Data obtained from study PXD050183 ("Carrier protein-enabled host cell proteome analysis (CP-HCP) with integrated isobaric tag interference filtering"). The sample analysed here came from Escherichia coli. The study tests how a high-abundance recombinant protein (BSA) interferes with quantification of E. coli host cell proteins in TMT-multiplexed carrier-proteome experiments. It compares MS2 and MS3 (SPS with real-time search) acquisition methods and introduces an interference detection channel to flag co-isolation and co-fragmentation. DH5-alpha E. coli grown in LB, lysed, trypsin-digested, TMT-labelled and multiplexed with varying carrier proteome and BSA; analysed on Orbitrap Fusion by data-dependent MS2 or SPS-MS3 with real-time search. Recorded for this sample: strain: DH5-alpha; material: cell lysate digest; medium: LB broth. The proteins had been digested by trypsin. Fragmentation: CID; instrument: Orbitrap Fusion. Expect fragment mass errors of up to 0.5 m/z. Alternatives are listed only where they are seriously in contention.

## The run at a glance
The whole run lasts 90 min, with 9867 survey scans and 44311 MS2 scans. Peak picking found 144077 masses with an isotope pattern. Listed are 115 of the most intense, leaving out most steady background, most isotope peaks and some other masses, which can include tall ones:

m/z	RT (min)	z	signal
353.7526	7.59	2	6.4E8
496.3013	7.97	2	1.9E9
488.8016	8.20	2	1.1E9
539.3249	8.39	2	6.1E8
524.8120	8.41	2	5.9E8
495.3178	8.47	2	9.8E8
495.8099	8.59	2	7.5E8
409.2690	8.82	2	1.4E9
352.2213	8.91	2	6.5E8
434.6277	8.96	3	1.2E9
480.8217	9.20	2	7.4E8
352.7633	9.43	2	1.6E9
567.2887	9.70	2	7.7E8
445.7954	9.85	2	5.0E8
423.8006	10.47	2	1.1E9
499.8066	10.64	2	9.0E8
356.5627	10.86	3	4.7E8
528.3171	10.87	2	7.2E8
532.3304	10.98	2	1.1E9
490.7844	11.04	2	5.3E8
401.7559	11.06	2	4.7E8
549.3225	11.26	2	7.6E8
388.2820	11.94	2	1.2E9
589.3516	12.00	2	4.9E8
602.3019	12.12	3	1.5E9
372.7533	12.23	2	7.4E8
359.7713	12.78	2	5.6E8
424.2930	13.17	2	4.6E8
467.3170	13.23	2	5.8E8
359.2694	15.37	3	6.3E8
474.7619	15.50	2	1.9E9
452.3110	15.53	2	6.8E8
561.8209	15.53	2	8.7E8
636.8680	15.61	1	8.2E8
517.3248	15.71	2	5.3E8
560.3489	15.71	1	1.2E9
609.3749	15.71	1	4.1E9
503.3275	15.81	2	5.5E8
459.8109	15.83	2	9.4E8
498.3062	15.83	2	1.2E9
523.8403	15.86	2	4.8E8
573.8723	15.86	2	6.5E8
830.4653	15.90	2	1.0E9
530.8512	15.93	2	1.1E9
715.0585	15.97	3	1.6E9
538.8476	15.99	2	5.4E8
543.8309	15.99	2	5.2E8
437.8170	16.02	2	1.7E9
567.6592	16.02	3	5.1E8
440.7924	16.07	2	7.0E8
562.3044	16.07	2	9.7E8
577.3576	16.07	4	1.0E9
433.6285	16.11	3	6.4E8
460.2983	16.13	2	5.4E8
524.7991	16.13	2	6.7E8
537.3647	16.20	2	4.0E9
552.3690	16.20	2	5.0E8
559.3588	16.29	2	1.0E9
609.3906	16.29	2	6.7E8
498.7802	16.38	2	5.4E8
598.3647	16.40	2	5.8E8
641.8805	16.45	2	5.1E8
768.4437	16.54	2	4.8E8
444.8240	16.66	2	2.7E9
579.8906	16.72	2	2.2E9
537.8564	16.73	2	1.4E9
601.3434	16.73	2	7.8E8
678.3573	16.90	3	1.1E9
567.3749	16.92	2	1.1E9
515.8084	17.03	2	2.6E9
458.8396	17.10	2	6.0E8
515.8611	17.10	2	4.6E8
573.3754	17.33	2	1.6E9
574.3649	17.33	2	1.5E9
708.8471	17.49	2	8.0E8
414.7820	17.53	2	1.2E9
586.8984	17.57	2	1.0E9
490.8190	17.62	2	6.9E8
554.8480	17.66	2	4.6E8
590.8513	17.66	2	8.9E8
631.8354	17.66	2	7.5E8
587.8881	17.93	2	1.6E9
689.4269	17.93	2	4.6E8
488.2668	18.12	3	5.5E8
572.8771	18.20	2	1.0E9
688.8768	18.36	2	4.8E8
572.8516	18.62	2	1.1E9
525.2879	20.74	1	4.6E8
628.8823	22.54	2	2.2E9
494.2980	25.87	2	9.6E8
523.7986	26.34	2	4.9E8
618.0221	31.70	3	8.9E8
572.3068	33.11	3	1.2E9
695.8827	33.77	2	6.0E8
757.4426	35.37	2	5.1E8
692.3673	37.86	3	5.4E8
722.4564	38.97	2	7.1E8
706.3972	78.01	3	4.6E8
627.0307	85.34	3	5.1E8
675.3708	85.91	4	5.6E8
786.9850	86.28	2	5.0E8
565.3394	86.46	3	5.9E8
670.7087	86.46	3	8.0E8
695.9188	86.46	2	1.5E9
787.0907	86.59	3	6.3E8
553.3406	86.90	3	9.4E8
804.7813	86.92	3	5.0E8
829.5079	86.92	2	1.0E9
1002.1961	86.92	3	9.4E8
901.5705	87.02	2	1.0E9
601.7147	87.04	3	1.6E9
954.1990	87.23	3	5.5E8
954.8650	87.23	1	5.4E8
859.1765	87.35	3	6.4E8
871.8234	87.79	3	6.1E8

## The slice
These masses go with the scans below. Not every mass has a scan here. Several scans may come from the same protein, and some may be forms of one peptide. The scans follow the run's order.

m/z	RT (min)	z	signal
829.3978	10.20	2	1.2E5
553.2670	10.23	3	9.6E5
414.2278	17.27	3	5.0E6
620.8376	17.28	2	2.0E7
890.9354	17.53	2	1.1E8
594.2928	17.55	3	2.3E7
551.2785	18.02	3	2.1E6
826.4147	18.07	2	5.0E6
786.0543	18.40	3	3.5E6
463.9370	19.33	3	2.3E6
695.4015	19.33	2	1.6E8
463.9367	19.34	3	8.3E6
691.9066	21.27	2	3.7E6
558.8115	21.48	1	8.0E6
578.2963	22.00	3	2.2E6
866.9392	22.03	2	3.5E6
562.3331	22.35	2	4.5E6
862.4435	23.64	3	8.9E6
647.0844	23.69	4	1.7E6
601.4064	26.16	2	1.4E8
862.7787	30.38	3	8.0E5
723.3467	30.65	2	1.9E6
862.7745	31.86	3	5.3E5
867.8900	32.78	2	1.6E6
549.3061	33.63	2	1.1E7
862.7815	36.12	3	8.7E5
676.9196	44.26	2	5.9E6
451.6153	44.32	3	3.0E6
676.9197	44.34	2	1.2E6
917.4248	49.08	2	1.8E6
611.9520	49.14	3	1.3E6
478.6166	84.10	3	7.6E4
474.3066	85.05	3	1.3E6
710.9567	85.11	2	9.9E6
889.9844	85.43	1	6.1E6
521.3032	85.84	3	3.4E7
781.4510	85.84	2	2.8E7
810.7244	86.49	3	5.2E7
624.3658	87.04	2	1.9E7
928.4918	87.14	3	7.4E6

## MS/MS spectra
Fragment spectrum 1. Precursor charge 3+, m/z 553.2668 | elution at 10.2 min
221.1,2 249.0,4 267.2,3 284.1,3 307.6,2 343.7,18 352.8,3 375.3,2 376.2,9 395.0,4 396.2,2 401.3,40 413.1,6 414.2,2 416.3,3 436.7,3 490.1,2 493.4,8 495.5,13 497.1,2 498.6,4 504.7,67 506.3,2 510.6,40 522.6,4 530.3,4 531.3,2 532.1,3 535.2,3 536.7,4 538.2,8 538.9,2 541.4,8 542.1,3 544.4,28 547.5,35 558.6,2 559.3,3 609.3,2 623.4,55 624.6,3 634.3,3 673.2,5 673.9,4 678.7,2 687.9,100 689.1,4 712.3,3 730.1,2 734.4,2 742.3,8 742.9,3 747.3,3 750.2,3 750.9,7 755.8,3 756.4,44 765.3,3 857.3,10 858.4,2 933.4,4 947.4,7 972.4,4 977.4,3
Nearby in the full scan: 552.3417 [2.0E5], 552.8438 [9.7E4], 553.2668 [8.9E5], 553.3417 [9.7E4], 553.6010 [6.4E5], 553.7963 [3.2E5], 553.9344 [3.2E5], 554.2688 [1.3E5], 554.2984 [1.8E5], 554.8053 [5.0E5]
Labelled peaks:
- y2, 284.1
- y3, 413.1
- y4, 542.1
- y5, 673.2
- y7, 857.3
- y8, 972.4
- y9++, 544.4
- b4++, 343.7
- b5++, 401.3
- b6++, 436.7
- b7++, 493.4
- b9++, 623.4
- b10++, 687.9
- b11++, 756.4
- b11+++, 504.7
- p-H2O+++, 547.5
- y3 isotope, 414.2
- y7 isotope, 858.4
Putative peptide: (+229.16)-RGQDDAIMEEHQ (confidence 0.99)
From: Bifunctional purine biosynthesis protein PurH (purH, P15639)

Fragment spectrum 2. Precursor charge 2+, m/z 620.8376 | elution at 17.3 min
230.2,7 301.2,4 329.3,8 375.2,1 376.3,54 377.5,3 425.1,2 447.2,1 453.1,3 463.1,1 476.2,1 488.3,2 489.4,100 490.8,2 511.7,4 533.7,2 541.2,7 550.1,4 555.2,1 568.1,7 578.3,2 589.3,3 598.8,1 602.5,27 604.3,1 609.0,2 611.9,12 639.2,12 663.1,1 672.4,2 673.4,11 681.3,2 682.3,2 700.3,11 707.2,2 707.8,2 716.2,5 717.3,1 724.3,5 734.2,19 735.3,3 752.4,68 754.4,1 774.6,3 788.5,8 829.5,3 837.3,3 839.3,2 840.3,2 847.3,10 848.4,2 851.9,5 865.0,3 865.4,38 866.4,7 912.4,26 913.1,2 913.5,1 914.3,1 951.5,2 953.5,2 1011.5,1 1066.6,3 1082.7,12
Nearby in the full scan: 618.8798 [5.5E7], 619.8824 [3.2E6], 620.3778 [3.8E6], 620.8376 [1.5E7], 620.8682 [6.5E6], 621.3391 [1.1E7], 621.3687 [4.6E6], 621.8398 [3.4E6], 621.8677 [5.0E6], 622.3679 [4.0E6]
Labelled peaks:
- y1, 376.3
- y2, 489.4
- y3, 602.5
- y4, 673.4
- y5, 788.5
- y6, 951.5
- y7, 1066.6
- y7++, 533.7
- b4, 453.1
- b5, 568.1
- b6, 639.2
- b7, 752.4
- b8, 865.4
- b5-H2O, 550.1
- b7-H2O, 734.2
- b8-H2O, 847.3
- a4, 425.1
- p-H2O++, 611.9
- b7-H2O isotope, 735.3
- b8-H2O isotope, 848.4
- b8 isotope, 866.4
Putative peptide: SSDYDAIIK(+229.16) (confidence 0.99)
From: Bifunctional purine biosynthesis protein PurH (purH, P15639)

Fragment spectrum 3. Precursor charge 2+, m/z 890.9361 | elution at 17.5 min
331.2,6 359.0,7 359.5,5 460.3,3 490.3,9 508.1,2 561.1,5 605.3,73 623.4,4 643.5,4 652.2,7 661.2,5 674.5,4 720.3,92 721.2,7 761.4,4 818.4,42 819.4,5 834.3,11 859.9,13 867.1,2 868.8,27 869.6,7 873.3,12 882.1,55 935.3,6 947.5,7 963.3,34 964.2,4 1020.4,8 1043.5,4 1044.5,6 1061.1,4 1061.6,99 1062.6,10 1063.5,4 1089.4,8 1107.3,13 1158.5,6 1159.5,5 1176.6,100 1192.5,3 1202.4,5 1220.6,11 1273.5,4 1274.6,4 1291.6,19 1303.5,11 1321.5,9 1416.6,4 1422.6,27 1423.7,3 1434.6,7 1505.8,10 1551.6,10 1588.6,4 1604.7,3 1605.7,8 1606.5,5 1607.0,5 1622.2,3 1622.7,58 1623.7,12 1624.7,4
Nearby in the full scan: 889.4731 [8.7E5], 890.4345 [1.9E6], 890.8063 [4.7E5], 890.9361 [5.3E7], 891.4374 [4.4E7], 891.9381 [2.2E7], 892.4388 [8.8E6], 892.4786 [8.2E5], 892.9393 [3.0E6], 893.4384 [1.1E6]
Labelled peaks:
- y4, 460.3
- y5, 561.1
- y6, 674.5
- y7, 761.4
- y8, 818.4
- y9, 947.5
- y10, 1061.6
- y11, 1176.6
- y12, 1291.6
- y13, 1422.6
- b1, 359.0
- b2, 490.3
- b3, 605.3
- b4, 720.3
- b5, 834.3
- b6, 963.3
- b7, 1020.4
- b8, 1107.3
- b9, 1220.6
- b10, 1321.5
- b11, 1434.6
- b12, 1505.8
- y10-H2O, 1043.5
- y10-NH3, 1044.5
- y11-H2O, 1158.5
- y12-H2O, 1273.5
- b8-H2O, 1089.4
- b9-H2O, 1202.4
- b10-H2O, 1303.5
- b11-H2O, 1416.6
- b13-H2O, 1588.6
- a1, 331.2
- a6, 935.3
- a9, 1192.5
- p-H2O++, 882.1
- b4 isotope, 721.2
- y8 isotope, 819.4
- b6 isotope, 964.2
- y10 isotope, 1062.6
- y13 isotope, 1423.7
Putative peptide: (+229.16)-EMDDNEGSLTLATR (confidence 0.99)
From: Bifunctional purine biosynthesis protein PurH (purH, P15639)

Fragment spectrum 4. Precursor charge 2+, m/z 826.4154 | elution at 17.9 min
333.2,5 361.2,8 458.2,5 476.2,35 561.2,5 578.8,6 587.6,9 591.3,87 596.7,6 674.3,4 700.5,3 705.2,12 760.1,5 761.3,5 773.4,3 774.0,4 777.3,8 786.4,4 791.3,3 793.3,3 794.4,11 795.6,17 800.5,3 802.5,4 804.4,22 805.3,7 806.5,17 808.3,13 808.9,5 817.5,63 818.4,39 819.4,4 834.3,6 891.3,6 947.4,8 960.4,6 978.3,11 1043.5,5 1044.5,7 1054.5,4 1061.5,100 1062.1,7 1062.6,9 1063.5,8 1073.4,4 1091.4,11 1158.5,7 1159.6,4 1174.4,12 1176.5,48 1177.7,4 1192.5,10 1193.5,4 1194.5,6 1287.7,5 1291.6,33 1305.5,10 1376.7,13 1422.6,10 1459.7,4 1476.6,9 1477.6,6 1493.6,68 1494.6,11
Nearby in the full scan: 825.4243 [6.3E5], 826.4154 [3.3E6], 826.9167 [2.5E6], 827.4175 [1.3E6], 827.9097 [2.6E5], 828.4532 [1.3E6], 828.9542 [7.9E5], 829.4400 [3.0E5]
Compared with scan 3, the neutral mass is about 129.04 Da lighter. Shared peaks include scan 3's y5, y6, y7, y8, y9, y10, y11 and y12. Moved by the same mass: that scan's b2 to 361.2 (b1 here), b3 to 476.2 (b2 here), b4 to 591.3 (b3 here), b5 to 705.2 (b4 here), b6 to 834.3 (b5 here).
Labelled peaks:
- y5, 561.2
- y6, 674.3
- y7, 761.3
- y8, 818.4
- y9, 947.4
- y10, 1061.5
- y11, 1176.5
- y12, 1291.6
- b1, 361.2
- b2, 476.2
- b3, 591.3
- b4, 705.2
- b5, 834.3
- b6, 891.3
- b7, 978.3
- b8, 1091.4
- b9, 1192.5
- b10, 1305.5
- b11, 1376.7
- b12, 1477.6
- y8-H2O, 800.5
- y10-H2O, 1043.5
- y10-NH3, 1044.5
- y11-H2O, 1158.5
- b2-H2O, 458.2
- b7-H2O, 960.4
- b8-H2O, 1073.4
- b9-H2O, 1174.4
- b10-H2O, 1287.7
- b12-H2O, 1459.7
- a1, 333.2
- p-H2O++, 817.5
- y8 isotope, 819.4
- y11 isotope, 1177.7
- b9 isotope, 1193.5
Putative peptide: (+229.16)-MDDNEGSLTLATR (confidence 0.99)
From: Bifunctional purine biosynthesis protein PurH (purH, P15639)

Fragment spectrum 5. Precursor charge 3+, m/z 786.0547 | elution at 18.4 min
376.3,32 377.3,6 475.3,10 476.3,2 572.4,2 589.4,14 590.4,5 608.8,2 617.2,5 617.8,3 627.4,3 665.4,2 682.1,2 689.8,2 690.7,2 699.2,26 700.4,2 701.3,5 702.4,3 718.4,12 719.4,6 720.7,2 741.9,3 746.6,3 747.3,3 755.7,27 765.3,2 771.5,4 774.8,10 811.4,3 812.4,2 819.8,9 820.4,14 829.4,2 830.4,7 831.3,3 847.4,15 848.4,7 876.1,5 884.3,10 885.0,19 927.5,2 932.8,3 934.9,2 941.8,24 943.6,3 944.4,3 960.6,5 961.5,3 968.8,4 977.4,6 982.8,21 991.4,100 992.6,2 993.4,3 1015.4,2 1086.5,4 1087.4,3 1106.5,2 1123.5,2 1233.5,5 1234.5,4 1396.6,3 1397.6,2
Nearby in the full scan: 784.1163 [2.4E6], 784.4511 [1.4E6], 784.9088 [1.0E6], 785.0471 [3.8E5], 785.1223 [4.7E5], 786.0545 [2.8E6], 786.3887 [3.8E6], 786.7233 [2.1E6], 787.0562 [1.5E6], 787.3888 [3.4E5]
Labelled peaks:
- y1, 376.3
- y2, 475.3
- y3, 589.4
- y4, 718.4
- y5, 847.4
- y6, 960.6
- y7, 1123.5
- b8, 944.4
- b9, 1015.4
- b10, 1086.5
- b11, 1233.5
- b11++, 617.2
- b12, 1396.6
- b12++, 699.2
- b13++, 755.7
- b14++, 819.8
- b15++, 884.3
- b16++, 941.8
- b17++, 991.4
- y3-NH3, 572.4
- y4-H2O, 700.4
- y5-NH3, 830.4
- y6-NH3, 943.6
- y1 isotope, 377.3
- y2 isotope, 476.3
- y3 isotope, 590.4
- y4 isotope, 719.4
- y5-NH3 isotope, 831.3
- y5 isotope, 848.4
- y6 isotope, 961.5
- b10 isotope, 1087.4
- b11 isotope, 1234.5
- b12 isotope, 1397.6
Putative peptide: YGENSHQQAAFYIEENVK(+229.16) (confidence 0.99)
From: Bifunctional purine biosynthesis protein PurH (purH, P15639)

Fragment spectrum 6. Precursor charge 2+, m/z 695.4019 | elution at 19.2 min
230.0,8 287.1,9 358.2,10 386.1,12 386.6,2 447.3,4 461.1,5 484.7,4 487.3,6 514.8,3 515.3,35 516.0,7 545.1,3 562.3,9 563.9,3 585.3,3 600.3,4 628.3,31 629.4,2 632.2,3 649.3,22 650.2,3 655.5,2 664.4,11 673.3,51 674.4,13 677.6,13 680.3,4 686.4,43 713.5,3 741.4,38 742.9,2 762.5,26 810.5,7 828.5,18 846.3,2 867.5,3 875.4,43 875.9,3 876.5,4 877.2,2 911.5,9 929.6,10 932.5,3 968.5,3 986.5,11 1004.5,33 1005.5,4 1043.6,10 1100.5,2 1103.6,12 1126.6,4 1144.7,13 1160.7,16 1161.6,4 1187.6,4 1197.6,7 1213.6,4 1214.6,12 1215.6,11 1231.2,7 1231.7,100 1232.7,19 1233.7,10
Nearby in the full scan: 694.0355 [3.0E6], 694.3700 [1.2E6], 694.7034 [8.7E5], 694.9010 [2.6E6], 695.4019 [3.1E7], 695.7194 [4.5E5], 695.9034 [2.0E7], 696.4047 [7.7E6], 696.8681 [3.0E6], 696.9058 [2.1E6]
Labelled peaks:
- y5, 461.1
- y6, 562.3
- y7, 649.3
- y8, 762.5
- y9, 875.4
- y10, 1004.5
- y11, 1103.6
- b1, 287.1
- b3, 515.3
- b4, 628.3
- b5, 741.4
- b6, 828.5
- b7, 929.6
- b8, 986.5
- b9, 1043.6
- b10, 1144.7
- y7-NH3, 632.2
- b6-H2O, 810.5
- b7-H2O, 911.5
- b8-H2O, 968.5
- b10-H2O, 1126.6
- b11-H2O, 1197.6
- a2, 358.2
- a3, 487.3
- a4, 600.3
- a5, 713.5
- b2 or y4-H2O, 386.1
- p-H2O++, 686.4
- b4 isotope, 629.4
- y7 isotope, 650.2
- y10 isotope, 1005.5
Putative peptide: (+229.16)-GVELLSTGGTAR (confidence 0.99)
From: Bifunctional purine biosynthesis protein PurH (purH, P15639)

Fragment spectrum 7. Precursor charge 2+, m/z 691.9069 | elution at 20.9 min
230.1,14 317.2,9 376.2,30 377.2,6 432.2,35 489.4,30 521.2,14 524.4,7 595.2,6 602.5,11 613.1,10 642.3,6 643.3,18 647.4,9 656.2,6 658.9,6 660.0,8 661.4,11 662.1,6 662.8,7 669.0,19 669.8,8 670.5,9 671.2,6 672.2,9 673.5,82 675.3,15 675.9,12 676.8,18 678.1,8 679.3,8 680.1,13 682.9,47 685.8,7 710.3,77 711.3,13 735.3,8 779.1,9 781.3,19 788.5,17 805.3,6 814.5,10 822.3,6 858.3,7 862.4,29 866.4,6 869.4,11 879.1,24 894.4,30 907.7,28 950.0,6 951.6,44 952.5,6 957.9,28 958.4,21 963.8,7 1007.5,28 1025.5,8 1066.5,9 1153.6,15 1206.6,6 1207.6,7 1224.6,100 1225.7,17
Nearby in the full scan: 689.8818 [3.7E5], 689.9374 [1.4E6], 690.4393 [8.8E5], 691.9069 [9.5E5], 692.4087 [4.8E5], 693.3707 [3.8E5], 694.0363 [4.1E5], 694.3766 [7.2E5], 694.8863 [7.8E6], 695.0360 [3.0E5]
Relative to scan 2, the neutral mass is about 142.14 Da heavier. Shared peaks include scan 2's y1, y2, y3, y4, y5, y6 and y7. Moved by the same mass: scan 2's b4 to 595.2 (b3 here), b5 to 710.3 (b4 here), b6 to 781.3 (b5 here), b7 to 894.4 (b6 here), b8 to 1007.5 (b7 here).
Labelled peaks:
- y1, 376.2
- y2, 489.4
- y3, 602.5
- y4, 673.5
- y5, 788.5
- y6, 951.6
- y7, 1066.5
- b1, 317.2
- b2, 432.2
- b3, 595.2
- b4, 710.3
- b5, 781.3
- b6, 894.4
- b7, 1007.5
- a6, 866.4
- p-H2O++, 682.9
- y1 isotope, 377.2
- b4 isotope, 711.3
- y6 isotope, 952.5
Putative peptide: (+229.16)-SDYDAIIK(+229.16) (confidence 0.99)
From: Bifunctional purine biosynthesis protein PurH (purH, P15639)

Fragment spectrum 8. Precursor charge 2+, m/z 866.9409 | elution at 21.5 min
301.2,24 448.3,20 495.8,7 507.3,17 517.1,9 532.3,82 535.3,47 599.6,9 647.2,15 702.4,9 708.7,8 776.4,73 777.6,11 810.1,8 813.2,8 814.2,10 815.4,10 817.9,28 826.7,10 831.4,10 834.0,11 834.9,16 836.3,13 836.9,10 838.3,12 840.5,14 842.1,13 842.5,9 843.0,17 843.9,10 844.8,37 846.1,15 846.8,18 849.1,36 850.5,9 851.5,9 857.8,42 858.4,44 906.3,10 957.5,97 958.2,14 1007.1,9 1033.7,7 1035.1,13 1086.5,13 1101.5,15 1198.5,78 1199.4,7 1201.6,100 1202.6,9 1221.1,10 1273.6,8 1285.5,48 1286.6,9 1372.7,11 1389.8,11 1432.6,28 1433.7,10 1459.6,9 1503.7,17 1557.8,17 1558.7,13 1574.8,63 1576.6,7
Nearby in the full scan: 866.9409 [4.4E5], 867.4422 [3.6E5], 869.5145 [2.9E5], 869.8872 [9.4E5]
Labelled peaks:
- y5, 532.3
- y6, 647.2
- y7, 776.4
- y10, 1101.5
- y11, 1198.5
- y12, 1285.5
- y13, 1432.6
- b1, 301.2
- b2, 448.3
- b3, 535.3
- b6, 842.5
- b7, 957.5
- b8, 1086.5
- b9, 1201.6
- b11, 1372.7
- b12, 1459.6
- a3, 507.3
- p-H2O++, 858.4
- y11 isotope, 1199.4
- b9 isotope, 1202.6
- y12 isotope, 1286.6
- y13 isotope, 1433.7
Putative peptide: (+229.16)-AFSPPLDEDGNSVR (confidence 0.99)
From: Glutaminase 1 (glsA1, P77454)

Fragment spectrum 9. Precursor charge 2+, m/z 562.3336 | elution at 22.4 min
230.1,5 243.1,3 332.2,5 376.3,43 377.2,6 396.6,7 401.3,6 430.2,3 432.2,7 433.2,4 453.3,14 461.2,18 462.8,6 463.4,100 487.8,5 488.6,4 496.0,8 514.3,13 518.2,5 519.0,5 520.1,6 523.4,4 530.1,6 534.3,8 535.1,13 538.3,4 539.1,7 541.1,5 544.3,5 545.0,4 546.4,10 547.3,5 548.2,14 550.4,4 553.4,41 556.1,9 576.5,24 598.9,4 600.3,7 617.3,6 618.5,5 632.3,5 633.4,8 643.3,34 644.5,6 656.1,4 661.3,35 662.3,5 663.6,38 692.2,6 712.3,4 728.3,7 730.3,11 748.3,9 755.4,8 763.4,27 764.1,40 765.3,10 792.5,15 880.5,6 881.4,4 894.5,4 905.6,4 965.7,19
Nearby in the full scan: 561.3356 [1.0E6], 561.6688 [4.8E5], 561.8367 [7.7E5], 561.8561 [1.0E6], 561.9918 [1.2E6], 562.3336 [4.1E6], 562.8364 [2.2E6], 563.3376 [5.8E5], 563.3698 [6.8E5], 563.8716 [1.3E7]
Labelled peaks:
- y1, 376.3
- y2, 463.4
- y3, 576.5
- y4, 663.6
- y5, 792.5
- y6, 905.6
- y6++, 453.3
- b3, 332.2
- b4, 461.2
- b5, 548.2
- b6, 661.3
- b7, 748.3
- b6-H2O, 643.3
- b7-H2O, 730.3
- p-H2O++, 553.4
- y1 isotope, 377.2
- b6-H2O isotope, 644.5
- b6 isotope, 662.3
Putative peptide: FALESISK(+229.16) (confidence 0.99)
From: Glutaminase 1 (glsA1, P77454)

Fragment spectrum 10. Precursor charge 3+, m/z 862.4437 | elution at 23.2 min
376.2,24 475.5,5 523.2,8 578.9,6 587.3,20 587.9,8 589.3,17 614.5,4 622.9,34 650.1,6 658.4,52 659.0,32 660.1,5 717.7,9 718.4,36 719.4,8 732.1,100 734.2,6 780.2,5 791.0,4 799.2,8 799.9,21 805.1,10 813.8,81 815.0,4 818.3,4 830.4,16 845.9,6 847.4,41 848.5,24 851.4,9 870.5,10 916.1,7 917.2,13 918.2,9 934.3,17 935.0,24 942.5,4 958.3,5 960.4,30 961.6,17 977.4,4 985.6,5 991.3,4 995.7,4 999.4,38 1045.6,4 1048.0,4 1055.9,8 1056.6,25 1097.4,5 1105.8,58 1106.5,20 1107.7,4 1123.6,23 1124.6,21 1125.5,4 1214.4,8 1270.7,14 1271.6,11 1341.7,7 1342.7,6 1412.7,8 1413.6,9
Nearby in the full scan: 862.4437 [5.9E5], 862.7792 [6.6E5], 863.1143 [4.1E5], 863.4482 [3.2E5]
Against scan 5, this peptide measures about 229.17 Da heavier. Recurring here: scan 5's y1, y3, y4, y5, y6 and y7. Moved by the same mass, divided by the ion's charge: scan 5's b11++ to 732.1, b12++ to 813.8, b14++ to 934.3, b15++ to 999.4, b17++ to 1105.8.
Labelled peaks:
- y1, 376.2
- y3, 589.3
- y4, 718.4
- y5, 847.4
- y6, 960.4
- y7, 1123.6
- y8, 1270.7
- y9, 1341.7
- y10, 1412.7
- b5, 780.2
- b7, 1045.6
- b7++, 523.2
- b8++, 587.3
- b9++, 622.9
- b10++, 658.4
- b11++, 732.1
- b12++, 813.8
- b14++, 934.3
- b15++, 999.4
- b16++, 1055.9
- b17++, 1105.8
- y5-NH3, 830.4
- y6-H2O, 942.5
- y7-NH3, 1106.5
- y4 isotope, 719.4
- y5 isotope, 848.5
- y7-NH3 isotope, 1107.7
- y8 isotope, 1271.6
- y9 isotope, 1342.7
- y10 isotope, 1413.6
Putative peptide: (+229.16)-YGENSHQQAAFYIEENVK(+229.16) (confidence 0.99)
From: Bifunctional purine biosynthesis protein PurH (purH, P15639)

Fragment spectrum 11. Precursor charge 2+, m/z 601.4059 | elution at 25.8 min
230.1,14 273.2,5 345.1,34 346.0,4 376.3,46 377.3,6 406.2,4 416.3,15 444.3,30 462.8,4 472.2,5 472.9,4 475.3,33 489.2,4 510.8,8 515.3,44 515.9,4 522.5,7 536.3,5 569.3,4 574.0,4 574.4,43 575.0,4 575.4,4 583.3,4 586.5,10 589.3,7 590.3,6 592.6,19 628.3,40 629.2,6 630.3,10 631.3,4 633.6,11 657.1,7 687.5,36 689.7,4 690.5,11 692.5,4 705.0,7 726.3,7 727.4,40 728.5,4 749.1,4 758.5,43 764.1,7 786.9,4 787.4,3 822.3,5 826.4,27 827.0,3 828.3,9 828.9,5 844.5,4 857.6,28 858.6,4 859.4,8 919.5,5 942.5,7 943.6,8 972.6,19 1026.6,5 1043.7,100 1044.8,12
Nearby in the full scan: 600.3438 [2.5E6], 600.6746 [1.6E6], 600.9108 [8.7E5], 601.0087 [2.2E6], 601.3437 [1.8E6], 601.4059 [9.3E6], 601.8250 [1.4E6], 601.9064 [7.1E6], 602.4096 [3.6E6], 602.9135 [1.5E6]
Labelled peaks:
- y1, 376.3
- y2, 475.3
- y3, 574.4
- y4, 687.5
- y5, 758.5
- y6, 857.6
- b1, 345.1
- b2, 444.3
- b3, 515.3
- b4, 628.3
- b5, 727.4
- b6, 826.4
- a2, 416.3
- p-H2O++, 592.6
- y1 isotope, 377.3
- b4 isotope, 629.2
- b5 isotope, 728.5
- y6 isotope, 858.6
Putative peptide: (+229.16)-DVAIVVK(+229.16) (confidence 0.99)
From: Bifunctional purine biosynthesis protein PurH (purH, P15639)

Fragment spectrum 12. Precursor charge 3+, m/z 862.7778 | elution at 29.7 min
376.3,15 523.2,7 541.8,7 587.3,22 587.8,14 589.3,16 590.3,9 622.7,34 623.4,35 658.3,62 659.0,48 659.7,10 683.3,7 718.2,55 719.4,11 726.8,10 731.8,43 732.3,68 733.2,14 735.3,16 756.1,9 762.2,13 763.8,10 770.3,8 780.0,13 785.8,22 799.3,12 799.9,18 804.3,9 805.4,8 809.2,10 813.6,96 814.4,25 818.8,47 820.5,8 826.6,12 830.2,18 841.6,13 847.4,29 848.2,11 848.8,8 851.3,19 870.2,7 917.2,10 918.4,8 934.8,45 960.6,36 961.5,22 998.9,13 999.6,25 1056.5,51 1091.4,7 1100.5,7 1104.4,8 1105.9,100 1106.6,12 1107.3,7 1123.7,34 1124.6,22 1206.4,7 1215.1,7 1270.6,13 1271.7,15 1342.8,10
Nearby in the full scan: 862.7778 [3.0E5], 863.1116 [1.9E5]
Labelled peaks:
- y1, 376.3
- y3, 589.3
- y4, 718.2
- y5, 847.4
- y6, 960.6
- y7, 1123.7
- y8, 1270.6
- b6, 917.2
- b7++, 523.2
- b8++, 587.3
- b9++, 622.7
- b10++, 658.3
- b11++, 732.3
- b12++, 813.6
- b13++, 870.2
- b14++, 934.8
- b15++, 998.9
- b16++, 1056.5
- b17++, 1105.9
- y7-NH3, 1106.6
- b12-H2O++, 804.3
- y4 isotope, 719.4
- y6 isotope, 961.5
- y7 isotope, 1124.6
Putative peptide: (+229.16)-YGENSHQQAAFYIEENVK(+229.16) as its M+1 isotope (confidence 0.70); (+229.16)-YGENSHQQ(+0.98)AAFYIEENVK(+229.16) (confidence 0.10)
From: Bifunctional purine biosynthesis protein PurH (purH, P15639), if the peptide is right

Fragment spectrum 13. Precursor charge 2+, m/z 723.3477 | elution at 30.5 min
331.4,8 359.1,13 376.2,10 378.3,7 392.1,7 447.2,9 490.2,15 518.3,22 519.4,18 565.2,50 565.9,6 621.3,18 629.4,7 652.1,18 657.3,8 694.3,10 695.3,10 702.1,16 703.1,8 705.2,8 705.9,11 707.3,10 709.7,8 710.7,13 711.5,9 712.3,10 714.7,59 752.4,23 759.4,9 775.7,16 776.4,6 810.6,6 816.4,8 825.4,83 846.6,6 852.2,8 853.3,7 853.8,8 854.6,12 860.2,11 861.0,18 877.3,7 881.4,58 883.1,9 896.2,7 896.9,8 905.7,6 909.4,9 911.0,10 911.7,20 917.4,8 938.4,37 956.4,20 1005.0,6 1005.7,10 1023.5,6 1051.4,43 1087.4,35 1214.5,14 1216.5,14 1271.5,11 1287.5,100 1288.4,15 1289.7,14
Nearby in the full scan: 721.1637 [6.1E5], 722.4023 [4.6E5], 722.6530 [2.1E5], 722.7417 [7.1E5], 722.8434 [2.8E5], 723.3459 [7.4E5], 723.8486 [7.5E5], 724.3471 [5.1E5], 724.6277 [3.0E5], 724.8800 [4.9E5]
Labelled peaks:
- y5, 565.2
- y6, 694.3
- y7, 825.4
- y8, 956.4
- y9, 1087.4
- b1, 359.1
- b2, 490.2
- b3, 621.3
- b4, 752.4
- b5, 881.4
- b6, 938.4
- b7, 1051.4
- b8, 1214.5
- b9, 1271.5
- y3-NH3, 378.3
- a7, 1023.5
- p-H2O++, 714.7
Putative peptide: (+229.16)-EMMMEGLYGR (confidence 0.99)
From: Glutaminase 1 (glsA1, P77454)

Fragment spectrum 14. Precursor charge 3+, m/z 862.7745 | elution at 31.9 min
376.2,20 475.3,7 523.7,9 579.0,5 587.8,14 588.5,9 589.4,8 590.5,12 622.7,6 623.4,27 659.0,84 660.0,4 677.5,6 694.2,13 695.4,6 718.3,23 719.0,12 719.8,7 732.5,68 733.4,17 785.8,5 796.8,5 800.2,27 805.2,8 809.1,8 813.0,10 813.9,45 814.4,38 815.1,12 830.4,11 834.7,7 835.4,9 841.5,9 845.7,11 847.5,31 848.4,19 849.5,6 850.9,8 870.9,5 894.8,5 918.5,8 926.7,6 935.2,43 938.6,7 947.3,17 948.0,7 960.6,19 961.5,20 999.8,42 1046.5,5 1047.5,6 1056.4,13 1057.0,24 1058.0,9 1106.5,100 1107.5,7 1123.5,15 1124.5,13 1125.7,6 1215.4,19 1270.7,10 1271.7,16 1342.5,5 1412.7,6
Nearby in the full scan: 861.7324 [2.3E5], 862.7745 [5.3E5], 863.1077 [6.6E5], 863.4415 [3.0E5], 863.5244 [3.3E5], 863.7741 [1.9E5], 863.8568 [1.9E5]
Compared with scan 10, the neutral mass is about 0.99 Da heavier. Recurring here: scan 10's b15++, y1, y4, y5, y6, y7, y8 and y10.
Labelled peaks:
- y1, 376.2
- y2, 475.3
- y4, 718.3
- y5, 847.5
- y6, 960.6
- y7, 1123.5
- y8, 1270.7
- y10, 1412.7
- y14++, 947.3
- b4, 694.2
- b6, 918.5
- b7, 1046.5
- b7++, 523.7
- b8++, 587.8
- b9++, 623.4
- b10++, 659.0
- b11++, 732.5
- b12++, 813.9
- b14++, 935.2
- b15++, 999.8
- b16++, 1056.4
- b17++, 1106.5
- y5-NH3, 830.4
- b16-H2O++, 1047.5
- b4 isotope, 695.4
- y5 isotope, 848.4
- y7 isotope, 1124.5
Putative peptide: (+229.16)-YGEN(+0.98)SHQQAAFYIEENVK(+229.16) (confidence 0.90)
From: Bifunctional purine biosynthesis protein PurH (purH, P15639)

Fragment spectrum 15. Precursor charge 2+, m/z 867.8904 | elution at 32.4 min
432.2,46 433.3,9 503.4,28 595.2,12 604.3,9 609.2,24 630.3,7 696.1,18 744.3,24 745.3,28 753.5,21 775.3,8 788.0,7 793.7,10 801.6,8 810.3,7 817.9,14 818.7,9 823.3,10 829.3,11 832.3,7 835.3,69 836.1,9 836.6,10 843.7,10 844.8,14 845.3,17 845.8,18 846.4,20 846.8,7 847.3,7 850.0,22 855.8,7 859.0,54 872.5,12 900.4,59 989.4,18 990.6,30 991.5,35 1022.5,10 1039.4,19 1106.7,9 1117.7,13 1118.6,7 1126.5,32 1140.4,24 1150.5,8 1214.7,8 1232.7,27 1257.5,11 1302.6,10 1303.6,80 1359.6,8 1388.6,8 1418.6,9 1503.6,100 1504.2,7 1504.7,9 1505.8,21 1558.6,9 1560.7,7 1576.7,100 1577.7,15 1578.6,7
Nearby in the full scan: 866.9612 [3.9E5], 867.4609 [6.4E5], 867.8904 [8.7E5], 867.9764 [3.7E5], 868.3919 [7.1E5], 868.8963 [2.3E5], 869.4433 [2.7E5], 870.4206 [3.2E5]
Labelled peaks:
- y5, 609.2
- y7, 835.3
- y9, 1039.4
- y10, 1140.4
- y11, 1303.6
- y12, 1418.6
- b2, 432.2
- b3, 595.2
- b6, 900.4
- b8, 1126.5
- b9, 1257.5
- b10, 1388.6
- b11, 1503.6
- b12, 1560.7
- a6, 872.5
- p-H2O++, 859.0
- b2 isotope, 433.3
Putative peptide: (+229.16)-SDYTGFPEMMDGR (confidence 0.99)
From: Bifunctional purine biosynthesis protein PurH (purH, P15639)

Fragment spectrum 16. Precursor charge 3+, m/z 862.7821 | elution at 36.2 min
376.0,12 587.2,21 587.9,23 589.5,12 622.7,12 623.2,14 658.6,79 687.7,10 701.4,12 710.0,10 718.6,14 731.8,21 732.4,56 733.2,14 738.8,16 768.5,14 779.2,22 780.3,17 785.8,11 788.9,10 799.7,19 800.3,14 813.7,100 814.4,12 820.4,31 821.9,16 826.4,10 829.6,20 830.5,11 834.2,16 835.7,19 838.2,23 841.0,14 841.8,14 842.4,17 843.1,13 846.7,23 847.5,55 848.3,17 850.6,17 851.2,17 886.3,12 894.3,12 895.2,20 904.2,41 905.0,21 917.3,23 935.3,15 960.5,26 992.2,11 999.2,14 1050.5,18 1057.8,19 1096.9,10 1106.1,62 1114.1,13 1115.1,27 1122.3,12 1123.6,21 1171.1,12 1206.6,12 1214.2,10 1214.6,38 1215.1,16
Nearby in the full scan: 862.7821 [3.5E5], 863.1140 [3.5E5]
Labelled peaks:
- y1, 376.0
- y3, 589.5
- y4, 718.6
- y5, 847.5
- y6, 960.5
- y7, 1123.6
- y12++, 835.7
- y13++, 904.2
- b6, 917.3
- b8++, 587.9
- b9++, 623.2
- b10++, 658.6
- b11++, 732.4
- b12++, 813.7
- b17++, 1106.1
- y4-NH3, 701.4
Putative peptide: (+229.16)-YGENSHQQ(+0.98)AAFYIEENVK(+229.16) (confidence 0.35); (+229.16)-YGENSHQ(+0.98)QAAFYIEENVK(+229.16) (confidence 0.30); (+229.16)-YGENSHQQAAFYIEENVK(+229.16) as its M+1 isotope (confidence 0.20)
From: Bifunctional purine biosynthesis protein PurH (purH, P15639)

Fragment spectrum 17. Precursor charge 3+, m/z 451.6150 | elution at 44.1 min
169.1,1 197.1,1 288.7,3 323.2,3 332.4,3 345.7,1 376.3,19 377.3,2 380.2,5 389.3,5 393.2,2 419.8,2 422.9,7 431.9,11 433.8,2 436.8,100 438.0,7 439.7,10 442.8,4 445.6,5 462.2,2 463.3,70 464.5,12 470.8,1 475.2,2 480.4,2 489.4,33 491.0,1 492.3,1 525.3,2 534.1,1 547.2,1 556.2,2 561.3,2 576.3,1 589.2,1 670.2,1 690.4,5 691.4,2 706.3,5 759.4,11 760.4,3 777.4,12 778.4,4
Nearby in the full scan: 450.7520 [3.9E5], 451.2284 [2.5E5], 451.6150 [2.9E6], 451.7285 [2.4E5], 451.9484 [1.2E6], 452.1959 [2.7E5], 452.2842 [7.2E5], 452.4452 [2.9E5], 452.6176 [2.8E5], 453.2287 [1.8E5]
Against scan 9, the neutral mass is about 229.17 Da heavier. The peaks in common include scan 9's y1 and y2. Moved by the same mass: scan 9's b4 to 690.4, b5 to 777.4.
Labelled peaks:
- y1, 376.3
- y2, 463.3
- y3++, 288.7
- y4++, 332.4
- b4, 690.4
- b5, 777.4
- b5++, 389.3
- b7++, 489.4
- y4-H2O++, 323.2
- b5-H2O, 759.4
- b5-H2O++, 380.2
- b6-H2O++, 436.8
- y2 isotope, 464.5
- b4 isotope, 691.4
- b5-H2O isotope, 760.4
- b5 isotope, 778.4
Putative peptide: (+229.16)-FALESISK(+229.16) (confidence 0.99)
From: Glutaminase 1 (glsA1, P77454)

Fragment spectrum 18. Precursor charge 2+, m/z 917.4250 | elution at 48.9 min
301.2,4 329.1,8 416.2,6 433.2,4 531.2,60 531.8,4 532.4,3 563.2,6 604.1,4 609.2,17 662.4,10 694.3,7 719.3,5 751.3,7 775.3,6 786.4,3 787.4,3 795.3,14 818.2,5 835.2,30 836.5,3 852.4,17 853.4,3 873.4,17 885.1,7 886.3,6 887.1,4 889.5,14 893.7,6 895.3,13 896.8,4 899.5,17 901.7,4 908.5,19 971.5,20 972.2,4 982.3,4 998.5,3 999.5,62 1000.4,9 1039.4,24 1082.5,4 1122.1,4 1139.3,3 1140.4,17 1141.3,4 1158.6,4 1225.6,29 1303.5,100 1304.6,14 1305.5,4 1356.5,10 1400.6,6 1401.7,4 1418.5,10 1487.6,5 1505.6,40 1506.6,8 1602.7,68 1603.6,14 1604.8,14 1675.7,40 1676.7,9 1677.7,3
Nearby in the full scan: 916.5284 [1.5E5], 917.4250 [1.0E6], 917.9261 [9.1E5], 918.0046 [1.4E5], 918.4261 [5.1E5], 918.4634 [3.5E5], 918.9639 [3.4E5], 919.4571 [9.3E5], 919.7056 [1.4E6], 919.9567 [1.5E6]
Relative to scan 15, the neutral mass is about 99.07 Da heavier. The peaks in common include that scan's y5, y7, y9, y10, y11 and y12. Moved by the same mass: scan 15's b2 to 531.2 (b3 here), b3 to 694.3 (b4 here), b6 to 999.5 (b7 here), b8 to 1225.6 (b9 here), b9 to 1356.5 (b10 here).
Labelled peaks:
- y5, 609.2
- y7, 835.2
- y8, 982.3
- y9, 1039.4
- y10, 1140.4
- y11, 1303.5
- y12, 1418.5
- y13, 1505.6
- b2, 416.2
- b3, 531.2
- b4, 694.3
- b5, 795.3
- b6, 852.4
- b7, 999.5
- b9, 1225.6
- b10, 1356.5
- b11, 1487.6
- b12, 1602.7
- y7-NH3, 818.2
- y12-H2O, 1400.6
- a1, 301.2
- a7, 971.5
- p-H2O++, 908.5
- b6 isotope, 853.4
- b7 isotope, 1000.4
- y10 isotope, 1141.3
- y11 isotope, 1304.6
- y12-H2O isotope, 1401.7
- y13 isotope, 1506.6
- b12 isotope, 1603.6
Putative peptide: (+229.16)-VSDYTGFPEMMDGR (confidence 0.99)
From: Bifunctional purine biosynthesis protein PurH (purH, P15639)

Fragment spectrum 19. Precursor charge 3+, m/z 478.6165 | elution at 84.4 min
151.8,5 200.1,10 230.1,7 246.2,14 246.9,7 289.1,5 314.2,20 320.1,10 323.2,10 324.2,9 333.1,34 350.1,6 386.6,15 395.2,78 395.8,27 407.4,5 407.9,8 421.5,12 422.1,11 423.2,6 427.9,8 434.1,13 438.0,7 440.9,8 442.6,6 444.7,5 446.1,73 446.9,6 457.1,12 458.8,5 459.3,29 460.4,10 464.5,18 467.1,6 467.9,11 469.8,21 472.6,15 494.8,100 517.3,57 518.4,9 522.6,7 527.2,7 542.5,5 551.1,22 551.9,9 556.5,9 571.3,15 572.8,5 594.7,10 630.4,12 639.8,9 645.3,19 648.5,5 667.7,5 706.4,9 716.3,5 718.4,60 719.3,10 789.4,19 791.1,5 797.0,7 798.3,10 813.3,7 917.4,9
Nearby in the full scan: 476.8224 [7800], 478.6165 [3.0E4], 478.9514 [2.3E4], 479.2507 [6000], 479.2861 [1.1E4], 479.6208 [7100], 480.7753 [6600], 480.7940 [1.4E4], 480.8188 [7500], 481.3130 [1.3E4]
Labelled peaks:
- y2, 246.2
- y3, 333.1
- y4, 446.1
- y5, 517.3
- y6, 645.3
- y6++, 323.2
- y7, 716.3
- b3, 571.3
- b4, 718.4
- b5, 789.4
- b5++, 395.2
- b6, 917.4
- b6++, 459.3
- b7++, 494.8
- b9++, 594.7
- b10++, 630.4
- p-H2O+++, 472.6
- y5 isotope, 518.4
- b4 isotope, 719.3
Putative peptide: (+229.16)-IVEFAQALSAR (confidence 0.99)
From: Bifunctional purine biosynthesis protein PurH (purH, P15639)

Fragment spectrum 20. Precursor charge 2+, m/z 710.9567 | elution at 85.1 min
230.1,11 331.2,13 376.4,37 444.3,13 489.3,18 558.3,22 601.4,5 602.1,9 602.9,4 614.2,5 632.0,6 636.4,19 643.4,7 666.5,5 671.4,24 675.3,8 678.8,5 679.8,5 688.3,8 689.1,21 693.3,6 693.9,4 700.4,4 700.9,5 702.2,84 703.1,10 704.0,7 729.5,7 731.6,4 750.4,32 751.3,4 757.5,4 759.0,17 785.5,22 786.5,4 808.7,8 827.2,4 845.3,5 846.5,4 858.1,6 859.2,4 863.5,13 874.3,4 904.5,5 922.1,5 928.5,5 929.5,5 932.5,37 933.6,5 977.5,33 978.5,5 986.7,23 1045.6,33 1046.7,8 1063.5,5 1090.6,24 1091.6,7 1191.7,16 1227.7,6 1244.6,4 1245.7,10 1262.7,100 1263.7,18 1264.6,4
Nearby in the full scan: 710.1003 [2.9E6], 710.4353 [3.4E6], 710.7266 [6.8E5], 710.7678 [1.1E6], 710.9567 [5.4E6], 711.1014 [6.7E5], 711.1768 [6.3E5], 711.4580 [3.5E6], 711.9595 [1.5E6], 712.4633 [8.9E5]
Labelled peaks:
- y1, 376.4
- y2, 489.3
- y3, 636.4
- y4, 750.4
- y5, 863.5
- y6, 977.5
- y7, 1090.6
- b1, 331.2
- b2, 444.3
- b3, 558.3
- b4, 671.4
- b5, 785.5
- b6, 932.5
- b7, 1045.6
- a4, 643.4
- a5, 757.5
- a6, 904.5
- p-H2O++, 702.2
- y4 isotope, 751.3
- b5 isotope, 786.5
- b6 isotope, 933.6
- y6 isotope, 978.5
- b7 isotope, 1046.7
- y7 isotope, 1091.6
Putative peptide: (+229.16)-TLNLNFIK(+229.16) (confidence 0.99)
From: Bifunctional purine biosynthesis protein PurH (purH, P15639)

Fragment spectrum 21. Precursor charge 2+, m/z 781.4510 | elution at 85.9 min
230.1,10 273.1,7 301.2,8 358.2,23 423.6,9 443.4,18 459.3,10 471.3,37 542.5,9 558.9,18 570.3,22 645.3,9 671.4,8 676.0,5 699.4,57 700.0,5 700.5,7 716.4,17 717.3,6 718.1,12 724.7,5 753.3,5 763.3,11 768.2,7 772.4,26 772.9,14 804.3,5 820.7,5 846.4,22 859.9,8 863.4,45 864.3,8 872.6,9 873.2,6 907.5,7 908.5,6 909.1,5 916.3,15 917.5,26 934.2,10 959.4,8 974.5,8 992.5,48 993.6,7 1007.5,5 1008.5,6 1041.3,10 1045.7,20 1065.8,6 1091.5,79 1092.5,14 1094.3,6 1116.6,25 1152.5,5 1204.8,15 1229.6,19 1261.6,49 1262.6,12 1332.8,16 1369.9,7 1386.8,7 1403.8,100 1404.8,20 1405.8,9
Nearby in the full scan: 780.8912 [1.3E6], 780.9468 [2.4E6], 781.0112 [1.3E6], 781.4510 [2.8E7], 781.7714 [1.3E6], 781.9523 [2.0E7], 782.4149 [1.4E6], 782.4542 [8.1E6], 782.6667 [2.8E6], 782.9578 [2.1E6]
Against scan 19, this peptide measures about 128.06 Da heavier. The peaks in common include scan 19's y6 and y7. Moved by the same mass: that scan's b3 to 699.4 (b5 here), b5 to 917.5 (b7 here).
Labelled peaks:
- y6, 645.3
- y7, 716.4
- y8, 863.4
- y9, 992.5
- y10, 1091.5
- y11, 1204.8
- y12, 1261.6
- b1, 301.2
- b2, 358.2
- b3, 471.3
- b4, 570.3
- b5, 699.4
- b7, 917.5
- b9, 1116.6
- b10, 1229.6
- y9-H2O, 974.5
- a1, 273.1
- a3, 443.4
- a5, 671.4
- b6 or y8-NH3, 846.4
- p-H2O++, 772.4
- y7 isotope, 717.3
- y8 isotope, 864.3
- y9 isotope, 993.6
- y10 isotope, 1092.5
- y12 isotope, 1262.6
Putative peptide: (+229.16)-AGIVEFAQALSAR (confidence 0.99)
From: Bifunctional purine biosynthesis protein PurH (purH, P15639)

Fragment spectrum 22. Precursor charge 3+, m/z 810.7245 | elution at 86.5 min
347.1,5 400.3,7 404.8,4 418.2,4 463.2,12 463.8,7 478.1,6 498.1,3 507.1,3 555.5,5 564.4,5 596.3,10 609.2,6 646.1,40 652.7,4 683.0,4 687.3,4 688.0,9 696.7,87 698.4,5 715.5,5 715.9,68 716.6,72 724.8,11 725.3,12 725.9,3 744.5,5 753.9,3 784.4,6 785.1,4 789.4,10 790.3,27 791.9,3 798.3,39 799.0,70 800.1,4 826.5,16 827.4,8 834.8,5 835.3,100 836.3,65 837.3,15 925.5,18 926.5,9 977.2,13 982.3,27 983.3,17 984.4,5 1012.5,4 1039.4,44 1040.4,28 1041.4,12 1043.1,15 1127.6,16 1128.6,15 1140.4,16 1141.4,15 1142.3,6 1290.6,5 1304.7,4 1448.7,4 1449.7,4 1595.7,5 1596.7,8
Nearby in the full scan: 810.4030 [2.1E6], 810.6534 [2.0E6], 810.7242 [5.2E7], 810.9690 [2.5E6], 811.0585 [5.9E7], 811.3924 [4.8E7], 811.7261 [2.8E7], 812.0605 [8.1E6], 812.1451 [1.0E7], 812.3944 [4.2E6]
Against scan 18, this peptide measures about 596.32 Da heavier. Recurring here: scan 18's y5, y7, y8, y9 and y10. Moved by the same mass: that scan's b2 to 1012.5 (b8 here), b3 to 1127.6 (b9 here), b4 to 1290.6 (b10 here), b6 to 1448.7 (b12 here), b7 to 1595.7 (b13 here).
Labelled peaks:
- y3, 347.1
- y4, 478.1
- y5, 609.2
- y7, 835.3
- y7++, 418.2
- y8, 982.3
- y9, 1039.4
- y10, 1140.4
- y11++, 652.7
- b2, 400.3
- b4, 596.3
- b6, 826.5
- b7, 925.5
- b7++, 463.2
- b8, 1012.5
- b9, 1127.6
- b10, 1290.6
- b10++, 646.1
- b11++, 696.7
- b12, 1448.7
- b12++, 725.3
- b13, 1595.7
- b13++, 798.3
- b16++, 977.2
- b11-H2O++, 687.3
- b12-H2O++, 715.9
- b13-H2O++, 789.4
- b6 isotope, 827.4
- y7 isotope, 836.3
- b7 isotope, 926.5
- y8 isotope, 983.3
- y9 isotope, 1040.4
- y10 isotope, 1141.4
- b12 isotope, 1449.7
Putative peptide: (+229.16)-GLPVTEVSDYTGFPEMMDGR (confidence 0.99)
From: Bifunctional purine biosynthesis protein PurH (purH, P15639)

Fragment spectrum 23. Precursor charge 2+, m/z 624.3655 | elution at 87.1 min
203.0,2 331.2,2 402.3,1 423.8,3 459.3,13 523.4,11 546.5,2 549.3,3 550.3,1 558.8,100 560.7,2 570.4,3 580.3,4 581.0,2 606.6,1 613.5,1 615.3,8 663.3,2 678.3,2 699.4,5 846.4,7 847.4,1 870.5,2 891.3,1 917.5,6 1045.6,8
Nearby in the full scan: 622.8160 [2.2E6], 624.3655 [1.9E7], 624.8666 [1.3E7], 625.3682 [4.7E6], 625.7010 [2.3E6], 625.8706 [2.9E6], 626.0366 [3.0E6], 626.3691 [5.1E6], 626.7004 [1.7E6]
Compared with scan 21, this peptide measures about 314.17 Da lighter. The peaks in common include scan 21's b4, b5 and b7. Shifted by that mass: that scan's y6 to 331.2 (y3 here), y7 to 402.3 (y4 here), y8 to 549.3 (y5 here).
Labelled peaks:
- y3, 331.2
- y4, 402.3
- y5, 549.3
- b4, 570.4
- b5, 699.4
- b6, 846.4
- b7, 917.5
- b8, 1045.6
- p-H2O++, 615.3
- b6 isotope, 847.4
Putative peptide: (+229.16)-AGIVEFAQAL (confidence 0.99)
From: Bifunctional purine biosynthesis protein PurH (purH, P15639)

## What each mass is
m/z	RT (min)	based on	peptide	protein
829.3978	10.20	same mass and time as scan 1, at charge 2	(+229.16)-RGQDDAIMEEHQ	purH
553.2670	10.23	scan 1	(+229.16)-RGQDDAIMEEHQ	purH
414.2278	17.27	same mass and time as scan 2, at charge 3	SSDYDAIIK(+229.16)	purH
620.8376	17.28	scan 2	SSDYDAIIK(+229.16)	purH
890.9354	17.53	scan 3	(+229.16)-EMDDNEGSLTLATR	purH
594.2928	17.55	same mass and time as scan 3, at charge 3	(+229.16)-EMDDNEGSLTLATR	purH
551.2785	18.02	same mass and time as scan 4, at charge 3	(+229.16)-MDDNEGSLTLATR	purH
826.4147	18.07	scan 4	(+229.16)-MDDNEGSLTLATR	purH
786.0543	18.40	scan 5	YGENSHQQAAFYIEENVK(+229.16)	purH
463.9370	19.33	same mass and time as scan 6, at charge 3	(+229.16)-GVELLSTGGTAR	purH
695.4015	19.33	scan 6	(+229.16)-GVELLSTGGTAR	purH
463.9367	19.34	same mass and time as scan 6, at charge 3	(+229.16)-GVELLSTGGTAR	purH
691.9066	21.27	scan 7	(+229.16)-SDYDAIIK(+229.16)	purH
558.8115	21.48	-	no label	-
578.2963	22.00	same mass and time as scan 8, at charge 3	(+229.16)-AFSPPLDEDGNSVR	glsA1
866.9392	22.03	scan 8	(+229.16)-AFSPPLDEDGNSVR	glsA1
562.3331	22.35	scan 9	FALESISK(+229.16)	glsA1
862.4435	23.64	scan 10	(+229.16)-YGENSHQQAAFYIEENVK(+229.16)	purH
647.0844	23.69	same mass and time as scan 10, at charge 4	(+229.16)-YGENSHQQAAFYIEENVK(+229.16)	purH
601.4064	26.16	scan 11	(+229.16)-DVAIVVK(+229.16)	purH
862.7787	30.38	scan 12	(+229.16)-YGENSHQQAAFYIEENVK(+229.16) as its M+1 isotope (uncertain)	purH, if the peptide is right
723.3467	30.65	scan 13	(+229.16)-EMMMEGLYGR	glsA1
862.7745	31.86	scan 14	(+229.16)-YGEN(+0.98)SHQQAAFYIEENVK(+229.16)	purH
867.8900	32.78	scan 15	(+229.16)-SDYTGFPEMMDGR	purH
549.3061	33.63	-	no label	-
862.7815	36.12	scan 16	(+229.16)-YGENSHQQ(+0.98)AAFYIEENVK(+229.16) (modification uncertain)	purH
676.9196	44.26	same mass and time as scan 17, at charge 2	(+229.16)-FALESISK(+229.16)	glsA1
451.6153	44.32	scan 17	(+229.16)-FALESISK(+229.16)	glsA1
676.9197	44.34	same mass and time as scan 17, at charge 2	(+229.16)-FALESISK(+229.16)	glsA1
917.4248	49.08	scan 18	(+229.16)-VSDYTGFPEMMDGR	purH
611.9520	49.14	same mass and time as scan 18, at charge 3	(+229.16)-VSDYTGFPEMMDGR	purH
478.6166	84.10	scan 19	(+229.16)-IVEFAQALSAR	purH
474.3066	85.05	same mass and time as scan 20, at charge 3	(+229.16)-TLNLNFIK(+229.16)	purH
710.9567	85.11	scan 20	(+229.16)-TLNLNFIK(+229.16)	purH
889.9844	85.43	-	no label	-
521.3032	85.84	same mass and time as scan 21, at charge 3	(+229.16)-AGIVEFAQALSAR	purH
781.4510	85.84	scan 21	(+229.16)-AGIVEFAQALSAR	purH
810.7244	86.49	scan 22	(+229.16)-GLPVTEVSDYTGFPEMMDGR	purH
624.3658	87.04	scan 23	(+229.16)-AGIVEFAQAL	purH
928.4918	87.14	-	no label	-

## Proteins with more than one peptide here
- Scans 1, 2, 3, 4, 5, 6, 7, 10, 11, 14, 15, 16, 18, 19, 20, 21, 22 and 23: 15 peptides of Bifunctional purine biosynthesis protein PurH (purH, P15639). These scans cover residues 18-42, 48-67, 83-94, 143-172, 215-222 and 228-245 of its 529 residues. Scan 12 may belong here too.
- Scans 8, 9, 13 and 17: 3 peptides of Glutaminase 1 (glsA1, P77454). These scans cover residues 62-69, 237-246 and 278-291 of its 310 residues.